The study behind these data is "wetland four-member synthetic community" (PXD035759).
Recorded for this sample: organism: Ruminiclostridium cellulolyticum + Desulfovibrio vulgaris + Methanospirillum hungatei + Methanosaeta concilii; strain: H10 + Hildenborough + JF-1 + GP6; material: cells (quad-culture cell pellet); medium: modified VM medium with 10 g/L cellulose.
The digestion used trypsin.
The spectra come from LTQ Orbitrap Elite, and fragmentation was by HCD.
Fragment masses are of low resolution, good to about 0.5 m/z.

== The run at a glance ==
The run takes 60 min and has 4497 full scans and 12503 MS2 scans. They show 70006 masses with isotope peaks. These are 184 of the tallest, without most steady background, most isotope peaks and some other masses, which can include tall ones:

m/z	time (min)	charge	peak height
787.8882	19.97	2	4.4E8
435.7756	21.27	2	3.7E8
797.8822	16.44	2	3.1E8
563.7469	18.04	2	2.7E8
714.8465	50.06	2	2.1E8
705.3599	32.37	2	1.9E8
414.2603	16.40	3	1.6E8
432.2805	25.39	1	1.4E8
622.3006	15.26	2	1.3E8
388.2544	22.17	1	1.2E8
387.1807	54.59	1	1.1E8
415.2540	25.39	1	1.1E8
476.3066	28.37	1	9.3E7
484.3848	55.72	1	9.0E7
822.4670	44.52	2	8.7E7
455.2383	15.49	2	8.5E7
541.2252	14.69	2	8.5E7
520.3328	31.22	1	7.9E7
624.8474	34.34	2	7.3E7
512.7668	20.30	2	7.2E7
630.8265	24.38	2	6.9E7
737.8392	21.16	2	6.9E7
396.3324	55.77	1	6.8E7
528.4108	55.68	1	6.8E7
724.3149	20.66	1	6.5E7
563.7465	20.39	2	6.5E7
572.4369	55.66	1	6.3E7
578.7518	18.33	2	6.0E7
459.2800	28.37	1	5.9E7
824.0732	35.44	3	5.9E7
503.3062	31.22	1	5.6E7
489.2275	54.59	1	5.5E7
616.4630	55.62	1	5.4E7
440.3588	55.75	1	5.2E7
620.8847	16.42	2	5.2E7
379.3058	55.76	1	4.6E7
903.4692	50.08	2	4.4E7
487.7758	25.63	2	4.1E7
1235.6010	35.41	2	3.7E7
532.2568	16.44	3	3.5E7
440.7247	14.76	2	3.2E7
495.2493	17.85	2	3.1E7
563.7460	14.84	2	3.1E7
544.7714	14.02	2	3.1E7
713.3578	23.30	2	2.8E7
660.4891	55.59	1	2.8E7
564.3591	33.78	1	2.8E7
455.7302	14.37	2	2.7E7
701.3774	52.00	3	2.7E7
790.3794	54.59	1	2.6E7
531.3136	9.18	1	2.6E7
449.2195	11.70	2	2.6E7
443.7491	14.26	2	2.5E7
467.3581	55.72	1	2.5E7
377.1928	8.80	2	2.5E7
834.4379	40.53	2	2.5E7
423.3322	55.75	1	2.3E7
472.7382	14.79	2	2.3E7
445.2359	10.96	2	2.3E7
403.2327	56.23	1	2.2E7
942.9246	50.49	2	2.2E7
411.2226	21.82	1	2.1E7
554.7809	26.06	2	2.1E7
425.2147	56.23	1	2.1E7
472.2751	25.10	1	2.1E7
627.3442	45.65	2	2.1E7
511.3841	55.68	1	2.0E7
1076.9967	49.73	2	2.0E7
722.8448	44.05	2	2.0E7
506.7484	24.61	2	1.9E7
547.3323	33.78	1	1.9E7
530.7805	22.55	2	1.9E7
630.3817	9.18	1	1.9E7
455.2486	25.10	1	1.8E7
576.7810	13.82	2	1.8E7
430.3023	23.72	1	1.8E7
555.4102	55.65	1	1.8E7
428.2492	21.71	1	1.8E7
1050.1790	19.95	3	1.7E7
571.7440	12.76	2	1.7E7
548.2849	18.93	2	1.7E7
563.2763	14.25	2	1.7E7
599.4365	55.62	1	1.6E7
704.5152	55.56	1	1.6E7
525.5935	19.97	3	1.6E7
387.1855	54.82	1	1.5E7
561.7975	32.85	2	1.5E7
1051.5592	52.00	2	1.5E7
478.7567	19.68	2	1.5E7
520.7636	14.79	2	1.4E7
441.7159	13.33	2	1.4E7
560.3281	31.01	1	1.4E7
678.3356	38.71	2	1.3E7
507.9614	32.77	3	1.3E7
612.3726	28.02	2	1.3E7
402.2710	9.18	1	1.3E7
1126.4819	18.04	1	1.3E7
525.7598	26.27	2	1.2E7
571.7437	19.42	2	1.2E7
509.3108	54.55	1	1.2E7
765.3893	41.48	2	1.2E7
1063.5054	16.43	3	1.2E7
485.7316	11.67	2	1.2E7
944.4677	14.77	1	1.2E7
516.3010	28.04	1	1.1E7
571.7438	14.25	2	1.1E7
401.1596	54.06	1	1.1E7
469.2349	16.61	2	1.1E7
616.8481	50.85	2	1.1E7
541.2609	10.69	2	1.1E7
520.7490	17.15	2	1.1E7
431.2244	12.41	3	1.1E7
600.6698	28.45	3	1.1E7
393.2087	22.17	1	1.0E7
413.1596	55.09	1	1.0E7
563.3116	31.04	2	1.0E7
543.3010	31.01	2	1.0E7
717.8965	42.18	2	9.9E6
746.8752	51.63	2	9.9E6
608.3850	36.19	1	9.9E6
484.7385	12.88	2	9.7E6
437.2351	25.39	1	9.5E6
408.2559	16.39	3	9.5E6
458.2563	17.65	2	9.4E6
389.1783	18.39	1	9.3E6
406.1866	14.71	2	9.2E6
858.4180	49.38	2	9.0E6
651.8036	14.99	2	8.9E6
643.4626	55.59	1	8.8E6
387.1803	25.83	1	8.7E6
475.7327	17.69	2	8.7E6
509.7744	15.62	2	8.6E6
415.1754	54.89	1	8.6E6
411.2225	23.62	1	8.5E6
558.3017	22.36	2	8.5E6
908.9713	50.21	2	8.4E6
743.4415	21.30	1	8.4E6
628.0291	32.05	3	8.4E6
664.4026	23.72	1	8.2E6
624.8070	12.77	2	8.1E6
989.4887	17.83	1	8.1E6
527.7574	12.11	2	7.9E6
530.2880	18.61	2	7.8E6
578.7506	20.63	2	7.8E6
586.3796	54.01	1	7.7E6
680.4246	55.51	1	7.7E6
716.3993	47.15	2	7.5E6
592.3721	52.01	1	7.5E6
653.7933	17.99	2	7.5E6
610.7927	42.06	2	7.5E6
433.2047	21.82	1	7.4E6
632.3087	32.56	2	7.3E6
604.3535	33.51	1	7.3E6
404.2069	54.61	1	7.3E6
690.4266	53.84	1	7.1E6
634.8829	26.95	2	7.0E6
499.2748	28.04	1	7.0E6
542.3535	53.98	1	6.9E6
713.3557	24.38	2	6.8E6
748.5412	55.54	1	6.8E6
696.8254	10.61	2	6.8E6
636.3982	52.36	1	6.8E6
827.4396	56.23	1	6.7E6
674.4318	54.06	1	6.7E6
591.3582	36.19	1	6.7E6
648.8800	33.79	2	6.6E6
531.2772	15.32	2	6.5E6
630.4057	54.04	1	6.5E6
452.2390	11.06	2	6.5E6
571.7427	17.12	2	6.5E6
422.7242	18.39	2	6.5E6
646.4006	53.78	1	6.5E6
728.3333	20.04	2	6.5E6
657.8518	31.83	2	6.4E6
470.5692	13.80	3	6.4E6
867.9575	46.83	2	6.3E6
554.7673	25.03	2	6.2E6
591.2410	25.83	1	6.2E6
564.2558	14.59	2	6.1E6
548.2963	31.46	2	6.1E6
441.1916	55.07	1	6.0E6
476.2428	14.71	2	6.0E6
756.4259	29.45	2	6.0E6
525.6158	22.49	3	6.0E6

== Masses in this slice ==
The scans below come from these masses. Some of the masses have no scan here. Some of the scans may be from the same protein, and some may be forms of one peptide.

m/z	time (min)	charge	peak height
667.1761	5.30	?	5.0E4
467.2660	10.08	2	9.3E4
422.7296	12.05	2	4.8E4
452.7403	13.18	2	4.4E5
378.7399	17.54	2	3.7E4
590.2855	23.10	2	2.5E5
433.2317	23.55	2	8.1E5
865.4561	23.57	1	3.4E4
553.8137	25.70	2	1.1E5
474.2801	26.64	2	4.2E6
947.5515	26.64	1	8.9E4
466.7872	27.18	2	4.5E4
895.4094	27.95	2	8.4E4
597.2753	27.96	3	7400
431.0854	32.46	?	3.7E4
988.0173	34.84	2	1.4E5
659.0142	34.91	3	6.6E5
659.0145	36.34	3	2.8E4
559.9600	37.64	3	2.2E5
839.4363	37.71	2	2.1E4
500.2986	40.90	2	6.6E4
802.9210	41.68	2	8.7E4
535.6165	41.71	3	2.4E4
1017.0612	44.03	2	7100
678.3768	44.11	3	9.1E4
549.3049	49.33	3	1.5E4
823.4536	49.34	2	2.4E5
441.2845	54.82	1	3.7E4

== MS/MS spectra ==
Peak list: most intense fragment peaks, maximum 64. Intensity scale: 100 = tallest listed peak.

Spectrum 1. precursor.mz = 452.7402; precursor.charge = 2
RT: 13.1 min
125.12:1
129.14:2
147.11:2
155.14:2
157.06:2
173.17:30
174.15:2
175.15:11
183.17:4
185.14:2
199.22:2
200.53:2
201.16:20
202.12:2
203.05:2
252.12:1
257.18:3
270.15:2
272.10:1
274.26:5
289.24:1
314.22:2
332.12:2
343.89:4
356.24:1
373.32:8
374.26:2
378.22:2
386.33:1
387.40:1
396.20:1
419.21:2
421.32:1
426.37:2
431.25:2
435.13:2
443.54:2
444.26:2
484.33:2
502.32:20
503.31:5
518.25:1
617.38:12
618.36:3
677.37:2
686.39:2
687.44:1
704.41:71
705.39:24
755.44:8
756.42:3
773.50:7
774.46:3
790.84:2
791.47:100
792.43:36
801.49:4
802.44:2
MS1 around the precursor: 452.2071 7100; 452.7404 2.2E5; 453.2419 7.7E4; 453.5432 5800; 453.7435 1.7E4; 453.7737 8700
Peak identities:
  175.15 y1 +R
  274.26 y2 +V
  373.32 y3 +V
  502.32 y4 +E
  617.38 y5 +D
  704.41 y6 +S
  791.47 y7 +S
  201.16 b2 +IS
  157.06 y1-H2O
  257.18 y2-NH3
  484.33 y4-H2O
  686.39 y6-H2O
  773.50 y7-H2O
  183.17 b2-H2O
  173.17 a2
  374.26 y3 M+1
  503.31 y4 M+1
  618.36 y5 M+1
  705.39 y6 M+1
  792.43 y7 M+1
Match: ISSDEVVR
Est. probability: 0.99
Source protein: ABC transporter related (Ccel_1151, B8I008)

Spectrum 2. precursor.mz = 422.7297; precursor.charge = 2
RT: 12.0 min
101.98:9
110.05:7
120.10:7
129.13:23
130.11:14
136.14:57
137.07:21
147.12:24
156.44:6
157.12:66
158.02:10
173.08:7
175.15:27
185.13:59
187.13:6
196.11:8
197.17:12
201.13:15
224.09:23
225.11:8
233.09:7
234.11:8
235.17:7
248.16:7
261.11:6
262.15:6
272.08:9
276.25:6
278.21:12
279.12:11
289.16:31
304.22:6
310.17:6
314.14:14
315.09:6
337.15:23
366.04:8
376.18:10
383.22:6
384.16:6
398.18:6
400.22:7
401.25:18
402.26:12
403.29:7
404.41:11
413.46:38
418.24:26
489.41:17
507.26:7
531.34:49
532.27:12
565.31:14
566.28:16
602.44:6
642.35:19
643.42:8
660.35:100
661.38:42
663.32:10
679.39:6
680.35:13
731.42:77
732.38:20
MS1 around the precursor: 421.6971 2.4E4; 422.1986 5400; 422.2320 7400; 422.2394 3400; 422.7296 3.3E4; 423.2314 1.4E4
Peak identities:
  175.15 y1 +R
  289.16 y2 +N
  418.24 y3 +E
  531.34 y4 +I
  660.35 y5 +E
  731.42 y6 +A
  185.13 b2 +LA
  314.14 b3 +E
  400.22 y3-H2O
  401.25 y3-NH3
  157.12 a2
  642.35 y5-H2O or a6
  413.46 precursor-H2O++
  532.27 y4 M+1
  661.38 y5 M+1
  732.38 y6 M+1
Match: LAEIENR
Est. probability: 0.99
Source protein: Lytic transglycosylase catalytic (Ccel_0815, B8I8G0)

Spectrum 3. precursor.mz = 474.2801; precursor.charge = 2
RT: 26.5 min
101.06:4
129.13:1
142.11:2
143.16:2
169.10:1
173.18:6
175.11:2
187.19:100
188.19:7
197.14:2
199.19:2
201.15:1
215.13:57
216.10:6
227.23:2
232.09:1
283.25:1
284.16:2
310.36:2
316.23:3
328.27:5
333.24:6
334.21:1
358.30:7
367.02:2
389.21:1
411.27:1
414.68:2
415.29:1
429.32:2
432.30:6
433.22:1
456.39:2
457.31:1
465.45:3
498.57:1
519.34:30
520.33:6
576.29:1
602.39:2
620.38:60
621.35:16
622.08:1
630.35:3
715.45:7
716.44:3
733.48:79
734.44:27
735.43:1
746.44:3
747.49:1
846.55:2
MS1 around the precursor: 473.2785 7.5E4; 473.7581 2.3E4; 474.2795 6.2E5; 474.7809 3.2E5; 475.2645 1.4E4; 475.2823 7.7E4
Peak identities:
  333.24 y3 +TGR
  432.30 y4 +V
  519.34 y5 +S
  620.38 y6 +T
  733.48 y7 +L
  215.13 b2 +TL
  328.27 b3 +L
  316.23 y3-NH3
  715.45 y7-H2O
  358.30 y7-H2O++
  187.19 a2
  465.45 precursor-H2O++
  433.22 y4 M+1
  520.33 y5 M+1
  621.35 y6 M+1
  734.44 y7 M+1
Match: TLLTSVTGR
Est. probability: 0.99
Source protein: Fibronectin type III domain protein (Ccel_0648, B8I7A5)

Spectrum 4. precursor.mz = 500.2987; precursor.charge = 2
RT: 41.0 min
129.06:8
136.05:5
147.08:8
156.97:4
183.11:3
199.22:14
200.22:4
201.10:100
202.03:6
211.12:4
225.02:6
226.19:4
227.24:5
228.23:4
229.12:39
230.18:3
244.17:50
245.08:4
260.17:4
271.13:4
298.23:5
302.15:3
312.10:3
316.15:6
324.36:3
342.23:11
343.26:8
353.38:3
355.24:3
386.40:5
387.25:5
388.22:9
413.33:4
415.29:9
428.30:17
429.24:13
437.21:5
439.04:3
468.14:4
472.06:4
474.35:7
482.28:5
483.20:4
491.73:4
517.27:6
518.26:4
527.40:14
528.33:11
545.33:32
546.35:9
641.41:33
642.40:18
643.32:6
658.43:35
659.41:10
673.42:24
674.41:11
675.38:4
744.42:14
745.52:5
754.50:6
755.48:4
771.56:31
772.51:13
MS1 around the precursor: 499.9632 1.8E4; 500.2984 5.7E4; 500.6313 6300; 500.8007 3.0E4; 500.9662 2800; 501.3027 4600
Peak identities:
  147.08 y1 +K
  244.17 y2 +P
  343.26 y3 +V
  474.35 y4 +M
  545.33 y5 +A
  658.43 y6 +I
  771.56 y7 +I
  229.12 b2 +DI
  342.23 b3 +I
  129.06 y1-H2O
  227.24 y2-NH3
  641.41 y6-NH3
  754.50 y7-NH3
  211.12 b2-H2O
  437.21 b4-H2O
  201.10 a2
  546.35 y5 M+1
  642.40 y6-NH3 M+1
  659.41 y6 M+1
  755.48 y7-NH3 M+1
  772.51 y7 M+1
Match: DIIIAMVPK
Est. probability: 0.99
Source protein: Periplasmic binding protein/LacI transcriptional regulator (Ccel_1984, B8I3I9)

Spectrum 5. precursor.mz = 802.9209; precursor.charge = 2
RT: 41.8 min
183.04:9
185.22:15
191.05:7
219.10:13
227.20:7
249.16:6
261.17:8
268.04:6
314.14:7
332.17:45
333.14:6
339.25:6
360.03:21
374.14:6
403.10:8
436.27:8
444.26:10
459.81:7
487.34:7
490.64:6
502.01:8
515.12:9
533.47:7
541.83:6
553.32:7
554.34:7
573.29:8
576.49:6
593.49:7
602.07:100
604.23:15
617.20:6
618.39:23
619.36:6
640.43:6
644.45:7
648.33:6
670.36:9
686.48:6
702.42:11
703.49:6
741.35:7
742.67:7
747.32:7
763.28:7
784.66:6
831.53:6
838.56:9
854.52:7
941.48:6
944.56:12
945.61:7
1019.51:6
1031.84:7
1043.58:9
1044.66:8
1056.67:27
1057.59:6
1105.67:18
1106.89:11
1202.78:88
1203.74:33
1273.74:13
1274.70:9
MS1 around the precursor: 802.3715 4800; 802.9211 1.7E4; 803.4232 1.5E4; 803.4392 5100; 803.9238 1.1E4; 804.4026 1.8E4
Peak identities:
  533.47 y5
  604.23 y6 +A
  1105.67 y11
  553.32 y11++
  1202.78 y12 +P
  602.07 y12++
  1273.74 y13 +A
  185.22 b2 +AL
  332.17 b3 +M(ox)
  403.10 b4 +A
  444.26 y4-H2O
  314.14 b3-H2O
  838.56 y8 or b9
  1203.74 y12 M+1
  1274.70 y13 M+1
Match: ALM(ox)APPGLAYAALSDK
Est. probability: 0.90
Source protein: Tritium exchange subunit (Ccel_1188, B8I045)

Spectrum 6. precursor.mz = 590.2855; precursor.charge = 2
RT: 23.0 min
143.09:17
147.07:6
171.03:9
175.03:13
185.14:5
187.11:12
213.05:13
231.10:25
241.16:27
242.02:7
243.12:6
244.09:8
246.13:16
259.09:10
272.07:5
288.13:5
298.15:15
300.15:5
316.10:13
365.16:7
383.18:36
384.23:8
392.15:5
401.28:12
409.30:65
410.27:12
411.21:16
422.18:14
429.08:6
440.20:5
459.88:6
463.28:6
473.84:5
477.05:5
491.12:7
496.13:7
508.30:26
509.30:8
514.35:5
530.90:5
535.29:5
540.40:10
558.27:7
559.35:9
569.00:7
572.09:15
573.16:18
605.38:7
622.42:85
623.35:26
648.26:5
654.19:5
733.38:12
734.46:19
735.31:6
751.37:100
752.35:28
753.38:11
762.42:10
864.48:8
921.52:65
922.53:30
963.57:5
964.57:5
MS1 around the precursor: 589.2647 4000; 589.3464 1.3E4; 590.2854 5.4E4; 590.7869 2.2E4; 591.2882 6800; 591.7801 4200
Peak identities:
  175.03 y1 +R
  246.13 y2 +A
  409.30 y3 +Y
  508.30 y4 +V
  622.42 y5 +N
  751.37 y6 +E
  864.48 y7 +L
  921.52 y8 +G
  259.09 b2 +EE
  316.10 b3 +G
  429.08 b4 +L
  558.27 b5 +E
  392.15 y3-NH3
  605.38 y5-NH3
  733.38 y6-H2O
  241.16 b2-H2O
  298.15 b3-H2O
  411.21 b4-H2O
  654.19 b6-H2O
  231.10 a2
  288.13 a3
  401.28 a4
  410.27 y3 M+1
  509.30 y4 M+1
  623.35 y5 M+1
  752.35 y6 M+1
  922.53 y8 M+1
Match: EEGLENVYAR
Est. probability: 0.99
Source protein: Tritium exchange subunit (Ccel_1188, B8I045)

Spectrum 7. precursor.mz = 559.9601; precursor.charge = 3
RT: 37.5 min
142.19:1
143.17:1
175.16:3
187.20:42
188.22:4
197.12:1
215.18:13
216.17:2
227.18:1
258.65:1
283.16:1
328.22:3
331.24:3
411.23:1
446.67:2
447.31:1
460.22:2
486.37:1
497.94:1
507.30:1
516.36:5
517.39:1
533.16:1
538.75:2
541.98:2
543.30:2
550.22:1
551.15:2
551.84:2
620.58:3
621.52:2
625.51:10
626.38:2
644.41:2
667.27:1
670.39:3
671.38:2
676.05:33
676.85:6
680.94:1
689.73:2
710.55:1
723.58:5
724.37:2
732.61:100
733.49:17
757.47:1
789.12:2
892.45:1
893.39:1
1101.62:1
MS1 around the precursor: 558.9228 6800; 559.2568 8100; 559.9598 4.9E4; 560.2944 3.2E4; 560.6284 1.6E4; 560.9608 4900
Peak identities:
  175.16 y1 +R
  331.24 y2 +R
  460.22 y3 +E
  892.45 y7
  625.51 y10++ +MPE
  676.05 y11++ +T
  732.61 y12++ +L
  215.18 b2 +TI
  328.22 b3 +L
  723.58 y12-H2O++
  187.20 a2
Match: TILTMPETMSIERR
Est. probability: 0.99
Source protein: Cysteine synthase (Ccel_3186, B8I0F0)

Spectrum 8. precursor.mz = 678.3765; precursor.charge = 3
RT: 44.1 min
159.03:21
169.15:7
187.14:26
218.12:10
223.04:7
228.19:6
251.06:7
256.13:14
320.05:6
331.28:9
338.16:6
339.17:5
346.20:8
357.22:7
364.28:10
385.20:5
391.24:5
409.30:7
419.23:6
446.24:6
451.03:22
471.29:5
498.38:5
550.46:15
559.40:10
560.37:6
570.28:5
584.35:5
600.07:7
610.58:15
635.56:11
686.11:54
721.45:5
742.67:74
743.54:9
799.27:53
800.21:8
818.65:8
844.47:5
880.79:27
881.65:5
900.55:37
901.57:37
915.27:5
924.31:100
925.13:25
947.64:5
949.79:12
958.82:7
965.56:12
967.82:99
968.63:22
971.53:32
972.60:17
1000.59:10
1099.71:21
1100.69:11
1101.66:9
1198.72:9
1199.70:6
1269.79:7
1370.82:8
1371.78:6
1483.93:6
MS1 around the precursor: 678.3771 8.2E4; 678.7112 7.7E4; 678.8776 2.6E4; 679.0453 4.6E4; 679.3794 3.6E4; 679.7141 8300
Peak identities:
  218.12 y2 +AK
  331.28 y3 +I
  446.24 y4 +D
  559.40 y5 +I
  900.55 y8 +PED
  451.03 y8++
  971.53 y9 +A
  1099.71 y10 +K
  1198.72 y11 +V
  600.07 y11++
  1269.79 y12 +A
  635.56 y12++
  1370.82 y13 +T
  686.11 y13++
  1483.93 y14 +I
  742.67 y14++
  799.27 y15++ +I
  880.79 y16++ +Y
  924.31 y17++ +S
  967.82 y18++ +S
  187.14 b2 +VS
  169.15 b2-H2O
  256.13 b3-H2O
  419.23 b4-H2O
  409.30 a4
  550.46 y10++ or b5
  972.60 y9 M+1
  1100.69 y10 M+1
  1199.70 y11 M+1
  1371.78 y13 M+1
Match: VSSYIITAVKAPEDIDIAK
Est. probability: 0.99
Source protein: Tritium exchange subunit (Ccel_1188, B8I045)

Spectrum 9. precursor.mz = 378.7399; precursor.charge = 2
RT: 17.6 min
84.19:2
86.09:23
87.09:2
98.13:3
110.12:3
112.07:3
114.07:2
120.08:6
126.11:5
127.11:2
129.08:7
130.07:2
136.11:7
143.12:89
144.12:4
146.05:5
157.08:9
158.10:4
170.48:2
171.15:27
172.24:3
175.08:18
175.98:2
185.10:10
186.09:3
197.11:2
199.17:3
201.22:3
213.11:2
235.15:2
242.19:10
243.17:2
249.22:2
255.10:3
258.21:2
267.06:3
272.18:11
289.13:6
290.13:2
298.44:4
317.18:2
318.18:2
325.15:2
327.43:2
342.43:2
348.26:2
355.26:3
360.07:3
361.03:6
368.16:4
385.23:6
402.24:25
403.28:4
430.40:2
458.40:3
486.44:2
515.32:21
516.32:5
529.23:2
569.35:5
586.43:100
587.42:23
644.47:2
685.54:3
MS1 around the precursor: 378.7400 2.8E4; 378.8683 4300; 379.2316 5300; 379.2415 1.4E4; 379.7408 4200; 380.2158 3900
Peak identities:
  175.08 y1 +R
  289.13 y2 +N
  402.24 y3 +L
  515.32 y4 +L
  586.43 y5 +A
  171.15 b2 +AV
  242.19 b3 +A
  355.26 b4 +L
  157.08 y1-H2O
  272.18 y2-NH3
  385.23 y3-NH3
  569.35 y5-NH3
  143.12 a2
  86.09 imm(L/I)
  403.28 y3 M+1
  516.32 y4 M+1
  587.42 y5 M+1
Match: AVALLNR
Est. probability: 0.99
Source protein: Alpha-galactosidase (Ccel_1597, B8I2F6)

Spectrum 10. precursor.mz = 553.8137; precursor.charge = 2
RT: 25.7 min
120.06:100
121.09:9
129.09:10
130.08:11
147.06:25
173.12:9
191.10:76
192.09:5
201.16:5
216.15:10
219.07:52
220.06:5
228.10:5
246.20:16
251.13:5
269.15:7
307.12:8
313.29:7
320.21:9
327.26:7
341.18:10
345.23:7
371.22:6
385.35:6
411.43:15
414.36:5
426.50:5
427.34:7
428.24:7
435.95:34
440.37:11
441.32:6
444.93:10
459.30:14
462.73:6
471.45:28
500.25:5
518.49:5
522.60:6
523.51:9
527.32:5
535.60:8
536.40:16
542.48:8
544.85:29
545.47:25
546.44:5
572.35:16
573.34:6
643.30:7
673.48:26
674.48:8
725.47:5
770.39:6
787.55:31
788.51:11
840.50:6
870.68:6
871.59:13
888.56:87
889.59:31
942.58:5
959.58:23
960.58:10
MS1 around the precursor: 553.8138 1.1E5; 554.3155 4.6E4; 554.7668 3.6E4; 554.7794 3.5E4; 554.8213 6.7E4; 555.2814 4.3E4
Peak identities:
  147.06 y1 +K
  246.20 y2 +V
  345.23 y3 +V
  459.30 y4 +N
  572.35 y5 +L
  673.48 y6 +T
  787.55 y7 +N
  888.56 y8 +T
  444.93 y8++
  959.58 y9 +A
  219.07 b2 +FA
  320.21 b3 +T
  960.58 b9
  129.09 y1-H2O
  130.08 y1-NH3
  228.10 y2-H2O
  327.26 y3-H2O
  770.39 y7-NH3
  871.59 y8-NH3
  435.95 y8-H2O++
  471.45 y9-H2O++
  201.16 b2-H2O
  191.10 a2
  544.85 precursor-H2O++
  573.34 y5 M+1
  674.48 y6 M+1
  788.51 y7 M+1
  889.59 y8 M+1
Match: FATNTLNVVK
Est. probability: 0.99
Source protein: GGGtGRT protein (Ccel_0323, B8I5P3)

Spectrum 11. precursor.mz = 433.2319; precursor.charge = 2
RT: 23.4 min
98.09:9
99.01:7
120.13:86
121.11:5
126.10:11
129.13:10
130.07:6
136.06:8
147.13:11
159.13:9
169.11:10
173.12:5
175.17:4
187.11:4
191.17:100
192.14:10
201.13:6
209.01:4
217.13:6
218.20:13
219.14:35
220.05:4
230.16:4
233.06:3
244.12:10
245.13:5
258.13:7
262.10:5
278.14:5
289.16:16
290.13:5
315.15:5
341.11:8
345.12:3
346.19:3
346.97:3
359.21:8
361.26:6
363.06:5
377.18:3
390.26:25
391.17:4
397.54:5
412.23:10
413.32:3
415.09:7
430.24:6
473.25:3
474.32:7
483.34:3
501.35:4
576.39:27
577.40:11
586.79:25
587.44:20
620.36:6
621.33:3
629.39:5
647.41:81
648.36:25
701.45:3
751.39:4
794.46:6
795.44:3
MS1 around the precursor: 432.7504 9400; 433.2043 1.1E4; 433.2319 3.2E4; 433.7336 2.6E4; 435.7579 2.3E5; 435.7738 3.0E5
Peak identities:
  147.13 y1 +K
  218.20 y2 +A
  289.16 y3 +A
  390.26 y4 +T
  576.39 y5 +W
  647.41 y6 +A
  794.46 y7 +F
  219.14 b2 +AF
  648.36 b6
  129.13 y1-H2O
  629.39 y6-H2O
  701.45 b7-H2O
  191.17 a2
  262.10 a3
  620.36 a6
  120.13 imm(F)
  159.13 imm(W)
  391.17 y4 M+1
  795.44 y7 M+1
Match: AFAWTAAK
Est. probability: 0.99
Source protein: Uncharacterized protein (Ccel_0822, B8I8G7)

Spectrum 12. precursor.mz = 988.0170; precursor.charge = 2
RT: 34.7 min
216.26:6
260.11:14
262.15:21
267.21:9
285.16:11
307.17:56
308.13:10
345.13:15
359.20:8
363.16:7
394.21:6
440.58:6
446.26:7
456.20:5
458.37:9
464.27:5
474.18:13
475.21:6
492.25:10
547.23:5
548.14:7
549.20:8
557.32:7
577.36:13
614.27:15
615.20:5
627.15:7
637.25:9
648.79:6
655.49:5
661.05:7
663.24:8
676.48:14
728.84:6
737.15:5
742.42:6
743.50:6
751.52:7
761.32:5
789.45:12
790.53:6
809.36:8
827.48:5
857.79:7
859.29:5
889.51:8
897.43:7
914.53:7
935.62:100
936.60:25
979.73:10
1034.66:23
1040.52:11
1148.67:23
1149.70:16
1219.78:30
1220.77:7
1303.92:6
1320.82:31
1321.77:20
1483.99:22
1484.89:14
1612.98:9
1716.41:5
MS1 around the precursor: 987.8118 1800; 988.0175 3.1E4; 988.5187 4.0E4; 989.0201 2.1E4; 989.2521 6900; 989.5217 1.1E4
Peak identities:
  260.11 y2 +LK
  359.20 y3 +V
  458.37 y4 +V
  557.32 y5 +V
  614.27 y6 +G
  751.52 y7 +H
  935.62 y9 +PS
  1034.66 y10 +V
  1148.67 y11 +N
  1219.78 y12 +A
  1320.82 y13 +T
  661.05 y13++
  1483.99 y14 +Y
  742.42 y14++
  1612.98 y15 +E
  857.79 y16++ +T
  914.53 y17++ +N
  262.15 b2 +FN
  363.16 b3 +T
  492.25 b4 +E
  655.49 b5 +Y
  827.48 b7 +TA
  1040.52 b9 +NV
  1303.92 y13-NH3
  345.13 b3-H2O
  474.18 b4-H2O
  637.25 b5-H2O
  809.36 b7-H2O
  464.27 a4
  615.20 y6 M+1
  936.60 y9 M+1
  1149.70 y11 M+1
  1220.77 y12 M+1
  1321.77 y13 M+1
  1484.89 y14 M+1
Match: FNTEYTANVPSHGVVVLK
Est. probability: 0.99
Source protein: Alpha-galactosidase (Ccel_1597, B8I2F6)

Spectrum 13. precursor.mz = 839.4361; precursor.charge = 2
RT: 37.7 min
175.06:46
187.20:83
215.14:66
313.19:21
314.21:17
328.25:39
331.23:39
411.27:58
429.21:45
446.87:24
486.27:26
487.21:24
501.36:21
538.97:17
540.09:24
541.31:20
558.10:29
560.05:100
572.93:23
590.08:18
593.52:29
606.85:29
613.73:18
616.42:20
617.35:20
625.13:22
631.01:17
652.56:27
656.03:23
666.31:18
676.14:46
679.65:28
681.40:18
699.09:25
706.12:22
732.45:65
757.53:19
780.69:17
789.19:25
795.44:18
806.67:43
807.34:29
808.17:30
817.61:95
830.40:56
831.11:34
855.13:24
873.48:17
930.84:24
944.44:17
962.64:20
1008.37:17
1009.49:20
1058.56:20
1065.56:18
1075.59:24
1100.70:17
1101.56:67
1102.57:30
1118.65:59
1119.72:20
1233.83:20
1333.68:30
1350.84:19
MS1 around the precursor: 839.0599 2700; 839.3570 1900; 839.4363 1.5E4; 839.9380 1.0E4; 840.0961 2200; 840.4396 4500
Same neutral mass as scan 7, at another charge and at about the same time. The peaks in common include that scan's b2, b3, y1, y2, y11++ and y12++.
Peak identities:
  175.06 y1 +R
  331.23 y2 +R
  446.87 y7++
  1118.65 y9 +PE
  1350.84 y11 +TM
  676.14 y11++
  732.45 y12++ +L
  789.19 y13++ +I
  215.14 b2 +TI
  328.25 b3 +L
  429.21 b4 +T
  313.19 y2-H2O
  1333.68 y11-NH3
  411.27 b4-H2O
  187.20 a2
  560.05 y9++ or b5
  830.40 precursor-H2O++
  1119.72 y9 M+1
Match: TILTMPETMSIERR
Est. probability: 0.99
Source protein: Cysteine synthase (Ccel_3186, B8I0F0)

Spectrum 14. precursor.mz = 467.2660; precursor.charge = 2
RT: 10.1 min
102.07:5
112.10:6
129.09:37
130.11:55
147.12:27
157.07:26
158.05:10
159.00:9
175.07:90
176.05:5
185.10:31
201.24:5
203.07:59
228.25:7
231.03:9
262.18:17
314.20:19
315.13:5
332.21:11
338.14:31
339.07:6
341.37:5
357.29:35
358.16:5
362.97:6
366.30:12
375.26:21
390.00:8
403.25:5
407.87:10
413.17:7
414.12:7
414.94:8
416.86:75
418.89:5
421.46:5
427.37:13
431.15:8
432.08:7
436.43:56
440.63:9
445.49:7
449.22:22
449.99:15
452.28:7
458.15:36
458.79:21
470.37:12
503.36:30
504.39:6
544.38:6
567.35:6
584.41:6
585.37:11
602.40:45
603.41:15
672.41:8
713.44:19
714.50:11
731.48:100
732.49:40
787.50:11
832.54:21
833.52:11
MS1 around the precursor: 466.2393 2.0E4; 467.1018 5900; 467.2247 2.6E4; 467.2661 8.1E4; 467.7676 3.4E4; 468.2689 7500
Peak identities:
  147.12 y1 +K
  262.18 y2 +D
  375.26 y3 +I
  503.36 y4 +K
  602.40 y5 +V
  731.48 y6 +E
  366.30 y6++
  832.54 y7 +T
  416.86 y7++
  203.07 b2 +TT
  332.21 b3 +E
  431.15 b4 +V
  672.41 b6 +KI
  787.50 b7 +D
  129.09 y1-H2O
  130.11 y1-NH3
  584.41 y5-H2O
  585.37 y5-NH3
  713.44 y6-H2O
  185.10 b2-H2O
  314.20 b3-H2O
  413.17 b4-H2O
  175.07 a2
  403.25 a4
  357.29 y3-H2O or y6-H2O++
  458.15 precursor-H2O++
  504.39 y4 M+1
  603.41 y5 M+1
  714.50 y6-H2O M+1
  732.49 y6 M+1
  833.52 y7 M+1
Match: TTEVKIDK
Est. probability: 0.99
Source protein: Fibronectin type III domain protein (Ccel_0648, B8I7A5)

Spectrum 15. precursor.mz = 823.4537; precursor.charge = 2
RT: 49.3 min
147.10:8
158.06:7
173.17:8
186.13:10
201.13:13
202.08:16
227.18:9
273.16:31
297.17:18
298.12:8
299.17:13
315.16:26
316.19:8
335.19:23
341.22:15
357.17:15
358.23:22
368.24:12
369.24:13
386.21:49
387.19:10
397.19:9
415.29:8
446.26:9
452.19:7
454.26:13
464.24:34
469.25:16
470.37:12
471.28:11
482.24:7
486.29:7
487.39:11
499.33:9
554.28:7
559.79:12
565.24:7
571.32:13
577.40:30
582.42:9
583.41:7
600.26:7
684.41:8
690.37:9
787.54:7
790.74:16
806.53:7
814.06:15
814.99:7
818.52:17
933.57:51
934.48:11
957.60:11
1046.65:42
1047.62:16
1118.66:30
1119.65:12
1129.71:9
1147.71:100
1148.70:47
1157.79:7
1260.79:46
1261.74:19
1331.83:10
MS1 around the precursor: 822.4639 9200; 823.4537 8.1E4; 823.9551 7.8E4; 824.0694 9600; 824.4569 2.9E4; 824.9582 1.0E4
Peak identities:
  147.10 y1 +K
  335.19 y3 +ST
  464.24 y4 +E
  577.40 y5 +I
  690.37 y6 +I
  818.52 y7 +Q
  933.57 y8 +D
  1046.65 y9 +I
  1147.71 y10 +T
  1260.79 y11 +L
  1331.83 y12 +A
  201.13 b2 +IS
  315.16 b3 +N
  386.21 b4 +A
  499.33 b5 +L
  600.26 b6 +T
  446.26 y4-H2O
  1129.71 y10-H2O
  297.17 b3-H2O
  368.24 b4-H2O
  369.24 b4-NH3
  482.24 b5-NH3
  582.42 b6-H2O
  173.17 a2
  358.23 a4
  387.19 b4 M+1
  934.48 y8 M+1
  1047.62 y9 M+1
  1148.70 y10 M+1
  1261.74 y11 M+1
Match: ISNALTIDQIIESTK
Est. probability: 0.99
Source protein: Basal-body rod modification protein FlgD (Ccel_2044, B8I3P7)

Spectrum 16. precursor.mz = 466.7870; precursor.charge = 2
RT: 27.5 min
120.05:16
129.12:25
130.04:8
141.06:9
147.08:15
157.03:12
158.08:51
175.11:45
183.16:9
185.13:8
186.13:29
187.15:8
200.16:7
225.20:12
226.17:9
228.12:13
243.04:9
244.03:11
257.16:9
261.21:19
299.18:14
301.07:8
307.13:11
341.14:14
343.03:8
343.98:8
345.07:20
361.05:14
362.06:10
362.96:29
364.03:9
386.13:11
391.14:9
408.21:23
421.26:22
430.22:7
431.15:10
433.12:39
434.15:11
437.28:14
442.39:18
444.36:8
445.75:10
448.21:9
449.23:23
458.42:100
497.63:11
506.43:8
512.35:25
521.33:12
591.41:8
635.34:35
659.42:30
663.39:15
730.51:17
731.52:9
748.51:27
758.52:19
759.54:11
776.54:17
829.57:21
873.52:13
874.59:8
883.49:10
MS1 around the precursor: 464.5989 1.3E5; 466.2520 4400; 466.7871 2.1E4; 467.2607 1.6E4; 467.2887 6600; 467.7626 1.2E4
Peak identities:
  175.11 y1 +R
  421.26 y3 +FV
  663.39 y5 +IE
  776.54 y6 +I
  512.35 b4
  659.42 b5 +F
  758.52 b6 +V
  158.08 y1-NH3
  129.12 a1
  120.05 imm(F)
  759.54 b6 M+1
Match: RIIEFVR
Est. probability: 0.80
Source protein: FAD-dependent pyridine nucleotide-disulphide oxidoreductase (Ccel_0360, B8I5S8), if the peptide is right

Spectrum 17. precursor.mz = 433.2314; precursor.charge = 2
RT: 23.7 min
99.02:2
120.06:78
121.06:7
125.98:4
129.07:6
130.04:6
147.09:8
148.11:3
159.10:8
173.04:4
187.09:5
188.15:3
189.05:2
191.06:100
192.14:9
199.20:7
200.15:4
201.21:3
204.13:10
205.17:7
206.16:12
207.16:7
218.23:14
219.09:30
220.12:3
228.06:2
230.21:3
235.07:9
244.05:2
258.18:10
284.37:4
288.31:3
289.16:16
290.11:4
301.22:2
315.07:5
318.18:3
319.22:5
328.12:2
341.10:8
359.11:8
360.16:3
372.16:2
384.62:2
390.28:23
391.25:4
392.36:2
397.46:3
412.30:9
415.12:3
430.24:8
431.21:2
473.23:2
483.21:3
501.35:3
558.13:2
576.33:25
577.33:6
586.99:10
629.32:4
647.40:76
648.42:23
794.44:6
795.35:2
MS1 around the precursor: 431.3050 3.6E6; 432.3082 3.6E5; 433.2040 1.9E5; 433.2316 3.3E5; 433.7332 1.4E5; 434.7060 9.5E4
Same precursor as scan 11 and at about the same time. The peaks in common include scan 11's b2, y1, y2, y3, y4, y5, y6 and y7.
Peak identities:
  147.09 y1 +K
  218.23 y2 +A
  289.16 y3 +A
  390.28 y4 +T
  576.33 y5 +W
  647.40 y6 +A
  794.44 y7 +F
  219.09 b2 +AF
  129.07 y1-H2O
  130.04 y1-NH3
  372.16 y4-H2O
  629.32 y6-H2O
  191.06 a2
  120.06 imm(F)
  159.10 imm(W)
  391.25 y4 M+1
  795.35 y7 M+1
Match: AFAWTAAK
Est. probability: 0.99
Source protein: Uncharacterized protein (Ccel_0822, B8I8G7)

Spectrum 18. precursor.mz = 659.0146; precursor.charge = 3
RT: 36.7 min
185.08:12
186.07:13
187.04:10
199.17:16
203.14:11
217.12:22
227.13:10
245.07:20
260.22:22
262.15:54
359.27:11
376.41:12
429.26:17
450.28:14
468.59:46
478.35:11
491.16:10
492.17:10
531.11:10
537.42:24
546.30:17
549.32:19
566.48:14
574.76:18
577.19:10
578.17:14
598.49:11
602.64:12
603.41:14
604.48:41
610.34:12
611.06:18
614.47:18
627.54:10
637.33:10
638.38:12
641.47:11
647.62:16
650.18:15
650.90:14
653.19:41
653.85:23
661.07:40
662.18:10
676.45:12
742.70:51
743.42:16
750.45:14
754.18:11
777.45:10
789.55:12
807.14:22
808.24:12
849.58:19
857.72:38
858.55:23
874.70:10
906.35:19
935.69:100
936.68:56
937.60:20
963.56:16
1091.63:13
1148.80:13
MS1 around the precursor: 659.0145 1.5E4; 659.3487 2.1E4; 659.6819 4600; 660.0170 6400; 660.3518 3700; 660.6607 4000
The same neutral mass as scan 12, in a different charge state, but 2 min later. Shared peaks include scan 12's y2, y3, y6, y9, y11, y13++, y14++ and y16++.
Peak identities:
  260.22 y2 +LK
  359.27 y3 +V
  614.47 y6 +GVV
  376.41 y7++ +H
  935.69 y9 +PS
  468.59 y9++
  1148.80 y11 +NV
  574.76 y11++
  661.07 y13++ +TA
  742.70 y14++ +Y
  807.14 y15++ +E
  857.72 y16++ +T
  262.15 b2 +FN
  492.17 b4 +TE
  245.07 b2-NH3
  637.33 b5-H2O
  610.34 y12++ or y17+++
  653.19 precursor-H2O+++
  936.68 y9 M+1
Match: FNTEYTANVPSHGVVVLK
Est. probability: 0.99
Source protein: Alpha-galactosidase (Ccel_1597, B8I2F6)

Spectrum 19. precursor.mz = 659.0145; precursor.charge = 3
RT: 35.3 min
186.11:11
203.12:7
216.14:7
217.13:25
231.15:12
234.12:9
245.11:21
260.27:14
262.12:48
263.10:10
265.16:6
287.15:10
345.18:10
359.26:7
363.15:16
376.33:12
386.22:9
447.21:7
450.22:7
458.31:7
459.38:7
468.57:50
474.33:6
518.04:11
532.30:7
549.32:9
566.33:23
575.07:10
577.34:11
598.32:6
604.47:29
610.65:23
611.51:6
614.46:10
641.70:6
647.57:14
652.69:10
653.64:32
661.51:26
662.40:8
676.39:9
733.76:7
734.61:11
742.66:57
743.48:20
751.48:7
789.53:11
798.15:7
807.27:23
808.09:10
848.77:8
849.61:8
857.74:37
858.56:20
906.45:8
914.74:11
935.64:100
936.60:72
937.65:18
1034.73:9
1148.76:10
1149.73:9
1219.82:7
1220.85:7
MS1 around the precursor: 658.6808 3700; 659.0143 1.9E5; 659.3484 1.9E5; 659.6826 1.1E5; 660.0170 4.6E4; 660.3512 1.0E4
The same precursor as scan 18. Recurring here: scan 18's y7++, y9, y9++, y11, y11++, y14++, y15++ and y16++.
Peak identities:
  260.27 y2 +LK
  359.26 y3 +V
  458.31 y4 +V
  614.46 y6 +GV
  751.48 y7 +H
  376.33 y7++
  935.64 y9 +PS
  468.57 y9++
  1034.73 y10 +V
  518.04 y10++
  1148.76 y11 +N
  575.07 y11++
  1219.82 y12 +A
  610.65 y12++
  742.66 y14++ +YT
  807.27 y15++ +E
  857.74 y16++ +T
  914.74 y17++ +N
  262.12 b2 +FN
  363.15 b3 +T
  459.38 y9-H2O++
  798.15 y15-H2O++
  245.11 b2-NH3
  345.18 b3-H2O
  474.33 b4-H2O
  234.12 a2
  936.60 y9 M+1
  1149.73 y11 M+1
  1220.85 y12 M+1
Match: FNTEYTANVPSHGVVVLK
Est. probability: 0.99
Source protein: Alpha-galactosidase (Ccel_1597, B8I2F6)

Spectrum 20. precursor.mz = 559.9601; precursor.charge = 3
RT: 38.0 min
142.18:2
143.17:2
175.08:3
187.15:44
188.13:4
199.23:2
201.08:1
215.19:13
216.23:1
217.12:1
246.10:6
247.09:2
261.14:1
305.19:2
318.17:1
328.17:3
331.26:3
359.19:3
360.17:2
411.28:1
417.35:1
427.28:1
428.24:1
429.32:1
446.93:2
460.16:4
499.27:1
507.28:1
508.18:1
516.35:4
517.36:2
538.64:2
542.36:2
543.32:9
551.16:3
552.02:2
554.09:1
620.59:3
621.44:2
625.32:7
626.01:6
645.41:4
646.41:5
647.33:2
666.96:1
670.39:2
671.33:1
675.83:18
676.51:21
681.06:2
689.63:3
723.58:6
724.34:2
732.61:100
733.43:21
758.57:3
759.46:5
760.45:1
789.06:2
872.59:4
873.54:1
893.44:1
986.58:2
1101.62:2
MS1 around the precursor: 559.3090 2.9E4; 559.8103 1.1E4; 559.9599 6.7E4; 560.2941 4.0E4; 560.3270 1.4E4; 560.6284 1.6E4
The same precursor as scan 7. Shared peaks include that scan's b2, b3, y1, y2, y3, y10++, y11++ and y12++.
Peak identities:
  175.08 y1 +R
  331.26 y2 +R
  460.16 y3 +E
  446.93 y7++
  625.32 y10++ +MPE
  675.83 y11++ +T
  732.61 y12++ +L
  215.19 b2 +TI
  328.17 b3 +L
  542.36 b5-H2O
  543.32 b5-NH3
  187.15 a2
Match: TILTMPETMSIERR
Est. probability: 0.99
Source protein: Cysteine synthase (Ccel_3186, B8I0F0)

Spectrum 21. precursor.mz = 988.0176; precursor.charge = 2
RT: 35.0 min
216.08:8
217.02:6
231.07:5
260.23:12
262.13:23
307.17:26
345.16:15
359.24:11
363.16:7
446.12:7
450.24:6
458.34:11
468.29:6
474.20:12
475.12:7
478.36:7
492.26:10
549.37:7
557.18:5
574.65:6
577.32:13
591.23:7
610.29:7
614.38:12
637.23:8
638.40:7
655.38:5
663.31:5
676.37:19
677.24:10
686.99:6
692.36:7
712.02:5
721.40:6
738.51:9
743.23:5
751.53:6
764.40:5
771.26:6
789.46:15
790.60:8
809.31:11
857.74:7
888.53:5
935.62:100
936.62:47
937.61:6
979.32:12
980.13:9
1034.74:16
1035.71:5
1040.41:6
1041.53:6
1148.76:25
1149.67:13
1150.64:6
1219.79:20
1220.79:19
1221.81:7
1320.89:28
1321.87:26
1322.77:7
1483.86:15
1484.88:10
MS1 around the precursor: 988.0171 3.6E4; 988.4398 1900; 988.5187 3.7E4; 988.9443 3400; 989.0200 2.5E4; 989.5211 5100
Same neutral mass as scan 19, in a different charge state and at about the same time. Recurring here: scan 19's y6, y7, y9, y9++, y10, y11, y12 and y16++.
Peak identities:
  260.23 y2 +LK
  359.24 y3 +V
  458.34 y4 +V
  614.38 y6 +GV
  751.53 y7 +H
  935.62 y9 +PS
  468.29 y9++
  1034.74 y10 +V
  1148.76 y11 +N
  1219.79 y12 +A
  1320.89 y13 +T
  1483.86 y14 +Y
  857.74 y16++ +TE
  262.13 b2 +FN
  363.16 b3 +T
  492.26 b4 +E
  655.38 b5 +Y
  1040.41 b9
  345.16 b3-H2O
  474.20 b4-H2O
  637.23 b5-H2O
  809.31 b7-H2O
  979.32 precursor-H2O++
  936.62 y9 M+1
  1035.71 y10 M+1
  1149.67 y11 M+1
  1220.79 y12 M+1
  1321.87 y13 M+1
  1484.88 y14 M+1
Match: FNTEYTANVPSHGVVVLK
Est. probability: 0.99
Source protein: Alpha-galactosidase (Ccel_1597, B8I2F6)

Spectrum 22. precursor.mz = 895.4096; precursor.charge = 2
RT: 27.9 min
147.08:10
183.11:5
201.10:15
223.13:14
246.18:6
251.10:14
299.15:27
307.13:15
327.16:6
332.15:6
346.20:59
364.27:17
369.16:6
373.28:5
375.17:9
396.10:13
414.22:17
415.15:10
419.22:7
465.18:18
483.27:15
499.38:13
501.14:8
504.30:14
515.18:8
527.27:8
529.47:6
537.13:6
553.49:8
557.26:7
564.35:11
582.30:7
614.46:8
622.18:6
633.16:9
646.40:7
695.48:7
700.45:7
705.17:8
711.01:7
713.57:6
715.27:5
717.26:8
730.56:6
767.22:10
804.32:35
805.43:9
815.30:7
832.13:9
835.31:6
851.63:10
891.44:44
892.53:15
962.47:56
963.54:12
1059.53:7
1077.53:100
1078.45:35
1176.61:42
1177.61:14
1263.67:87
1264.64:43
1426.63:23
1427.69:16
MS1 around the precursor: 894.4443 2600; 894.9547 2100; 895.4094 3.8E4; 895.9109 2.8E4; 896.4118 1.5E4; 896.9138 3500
Peak identities:
  147.08 y1 +K
  246.18 y2 +V
  375.17 y3 +E
  504.30 y4 +E
  633.16 y5 +E
  804.32 y7 +GN
  891.44 y8 +S
  962.47 y9 +A
  1077.53 y10 +D
  1176.61 y11 +V
  1263.67 y12 +S
  1426.63 y13 +Y
  201.10 b2 +IS
  364.27 b3 +Y
  527.27 b4 +Y
  614.46 b5 +S
  1059.53 y10-H2O
  183.11 b2-H2O
  346.20 b3-H2O
  695.48 b6-H2O
  499.38 a4
  805.43 y7 M+1
  892.53 y8 M+1
  963.54 y9 M+1
  1078.45 y10 M+1
  1177.61 y11 M+1
  1264.64 y12 M+1
  1427.69 y13 M+1
Match: ISYYSVDASGNEEEVK
Est. probability: 0.99
Source protein: Fibronectin type III domain protein (Ccel_0648, B8I7A5)

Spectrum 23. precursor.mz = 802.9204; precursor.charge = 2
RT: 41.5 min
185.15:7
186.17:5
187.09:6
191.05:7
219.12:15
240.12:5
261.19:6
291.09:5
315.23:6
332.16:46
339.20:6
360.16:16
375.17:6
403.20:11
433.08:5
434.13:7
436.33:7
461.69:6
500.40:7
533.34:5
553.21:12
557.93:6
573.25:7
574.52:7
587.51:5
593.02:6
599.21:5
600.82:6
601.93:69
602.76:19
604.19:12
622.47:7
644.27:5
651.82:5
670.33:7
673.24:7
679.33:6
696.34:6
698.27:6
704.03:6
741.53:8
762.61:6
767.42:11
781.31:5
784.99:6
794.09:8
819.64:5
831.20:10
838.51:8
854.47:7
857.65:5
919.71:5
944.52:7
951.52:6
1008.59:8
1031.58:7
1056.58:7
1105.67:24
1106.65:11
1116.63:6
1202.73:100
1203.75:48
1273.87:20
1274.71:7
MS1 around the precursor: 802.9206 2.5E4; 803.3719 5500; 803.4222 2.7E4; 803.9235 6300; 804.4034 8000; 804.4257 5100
Same precursor as scan 5 and at about the same time. The peaks in common include that scan's b4, y5, y6, y11, y11++, y12, y12++ and y13.
Peak identities:
  533.34 y5
  604.19 y6 +A
  951.52 y9 +LAY
  1008.59 y10 +G
  1105.67 y11 +P
  553.21 y11++
  1202.73 y12 +P
  601.93 y12++
  1273.87 y13 +A
  185.15 b2 +AL
  332.16 b3 +M(ox)
  403.20 b4 +A
  500.40 b5 +P
  375.17 a4
  767.42 y7 or b8
  794.09 precursor-H2O++
  1106.65 y11 M+1
  1203.75 y12 M+1
  1274.71 y13 M+1
Match: ALM(ox)APPGLAYAALSDK
Est. probability: 0.99
Source protein: Tritium exchange subunit (Ccel_1188, B8I045)

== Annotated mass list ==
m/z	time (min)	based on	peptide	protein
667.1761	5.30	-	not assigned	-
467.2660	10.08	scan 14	TTEVKIDK	Fibronectin type III domain protein (B8I7A5)
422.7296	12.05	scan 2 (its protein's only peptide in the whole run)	LAEIENR	Lytic transglycosylase catalytic (B8I8G0) (rests on one peptide)
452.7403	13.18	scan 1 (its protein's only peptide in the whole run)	ISSDEVVR	ABC transporter related (B8I008) (rests on one peptide)
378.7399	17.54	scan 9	AVALLNR	Alpha-galactosidase (B8I2F6)
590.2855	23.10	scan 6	EEGLENVYAR	Tritium exchange subunit (B8I045)
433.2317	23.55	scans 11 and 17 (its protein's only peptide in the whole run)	AFAWTAAK	Uncharacterized protein (B8I8G7) (rests on one peptide)
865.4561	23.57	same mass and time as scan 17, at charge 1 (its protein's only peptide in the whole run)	AFAWTAAK	Uncharacterized protein (B8I8G7) (rests on one peptide)
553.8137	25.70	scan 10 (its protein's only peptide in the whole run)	FATNTLNVVK	GGGtGRT protein (B8I5P3) (rests on one peptide)
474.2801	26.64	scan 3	TLLTSVTGR	Fibronectin type III domain protein (B8I7A5)
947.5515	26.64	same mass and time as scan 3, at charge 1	TLLTSVTGR	Fibronectin type III domain protein (B8I7A5)
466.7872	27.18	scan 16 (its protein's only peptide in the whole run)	RIIEFVR (uncertain)	FAD-dependent pyridine nucleotide-disulphide oxidoreductase (B8I5S8), if the peptide is right (rests on one peptide)
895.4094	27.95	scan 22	ISYYSVDASGNEEEVK	Fibronectin type III domain protein (B8I7A5)
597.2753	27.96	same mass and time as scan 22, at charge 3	ISYYSVDASGNEEEVK	Fibronectin type III domain protein (B8I7A5)
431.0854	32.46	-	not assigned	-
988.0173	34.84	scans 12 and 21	FNTEYTANVPSHGVVVLK	Alpha-galactosidase (B8I2F6)
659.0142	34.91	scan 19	FNTEYTANVPSHGVVVLK	Alpha-galactosidase (B8I2F6)
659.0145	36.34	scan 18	FNTEYTANVPSHGVVVLK	Alpha-galactosidase (B8I2F6)
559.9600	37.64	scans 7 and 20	TILTMPETMSIERR	Cysteine synthase (B8I0F0)
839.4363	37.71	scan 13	TILTMPETMSIERR	Cysteine synthase (B8I0F0)
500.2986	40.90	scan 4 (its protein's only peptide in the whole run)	DIIIAMVPK	Periplasmic binding protein/LacI transcriptional regulator (B8I3I9) (rests on one peptide)
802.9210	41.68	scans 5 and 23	ALM(ox)APPGLAYAALSDK	Tritium exchange subunit (B8I045)
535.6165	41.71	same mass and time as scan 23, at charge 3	ALM(ox)APPGLAYAALSDK	Tritium exchange subunit (B8I045)
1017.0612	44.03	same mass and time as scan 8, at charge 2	VSSYIITAVKAPEDIDIAK	Tritium exchange subunit (B8I045)
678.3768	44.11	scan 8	VSSYIITAVKAPEDIDIAK	Tritium exchange subunit (B8I045)
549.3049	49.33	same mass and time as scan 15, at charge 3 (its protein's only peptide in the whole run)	ISNALTIDQIIESTK	Basal-body rod modification protein FlgD (B8I3P7) (rests on one peptide)
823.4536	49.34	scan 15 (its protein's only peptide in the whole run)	ISNALTIDQIIESTK	Basal-body rod modification protein FlgD (B8I3P7) (rests on one peptide)
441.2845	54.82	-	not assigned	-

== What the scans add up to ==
- Scans 3, 14 and 22: 3 peptides of Fibronectin type III domain protein (Ccel_0648, B8I7A5). These scans cover residues 166-174 and 1422-1445 of its 1795 residues.
- Scans 5, 6, 8 and 23: 3 peptides of Tritium exchange subunit (Ccel_1188, B8I045). These scans cover residues 194-209, 261-270 and 295-313 of its 383 residues.
- Scans 9, 12, 18, 19 and 21: 2 peptides of Alpha-galactosidase (Ccel_1597, B8I2F6). These scans cover residues 334-340 and 375-392 of its 471 residues.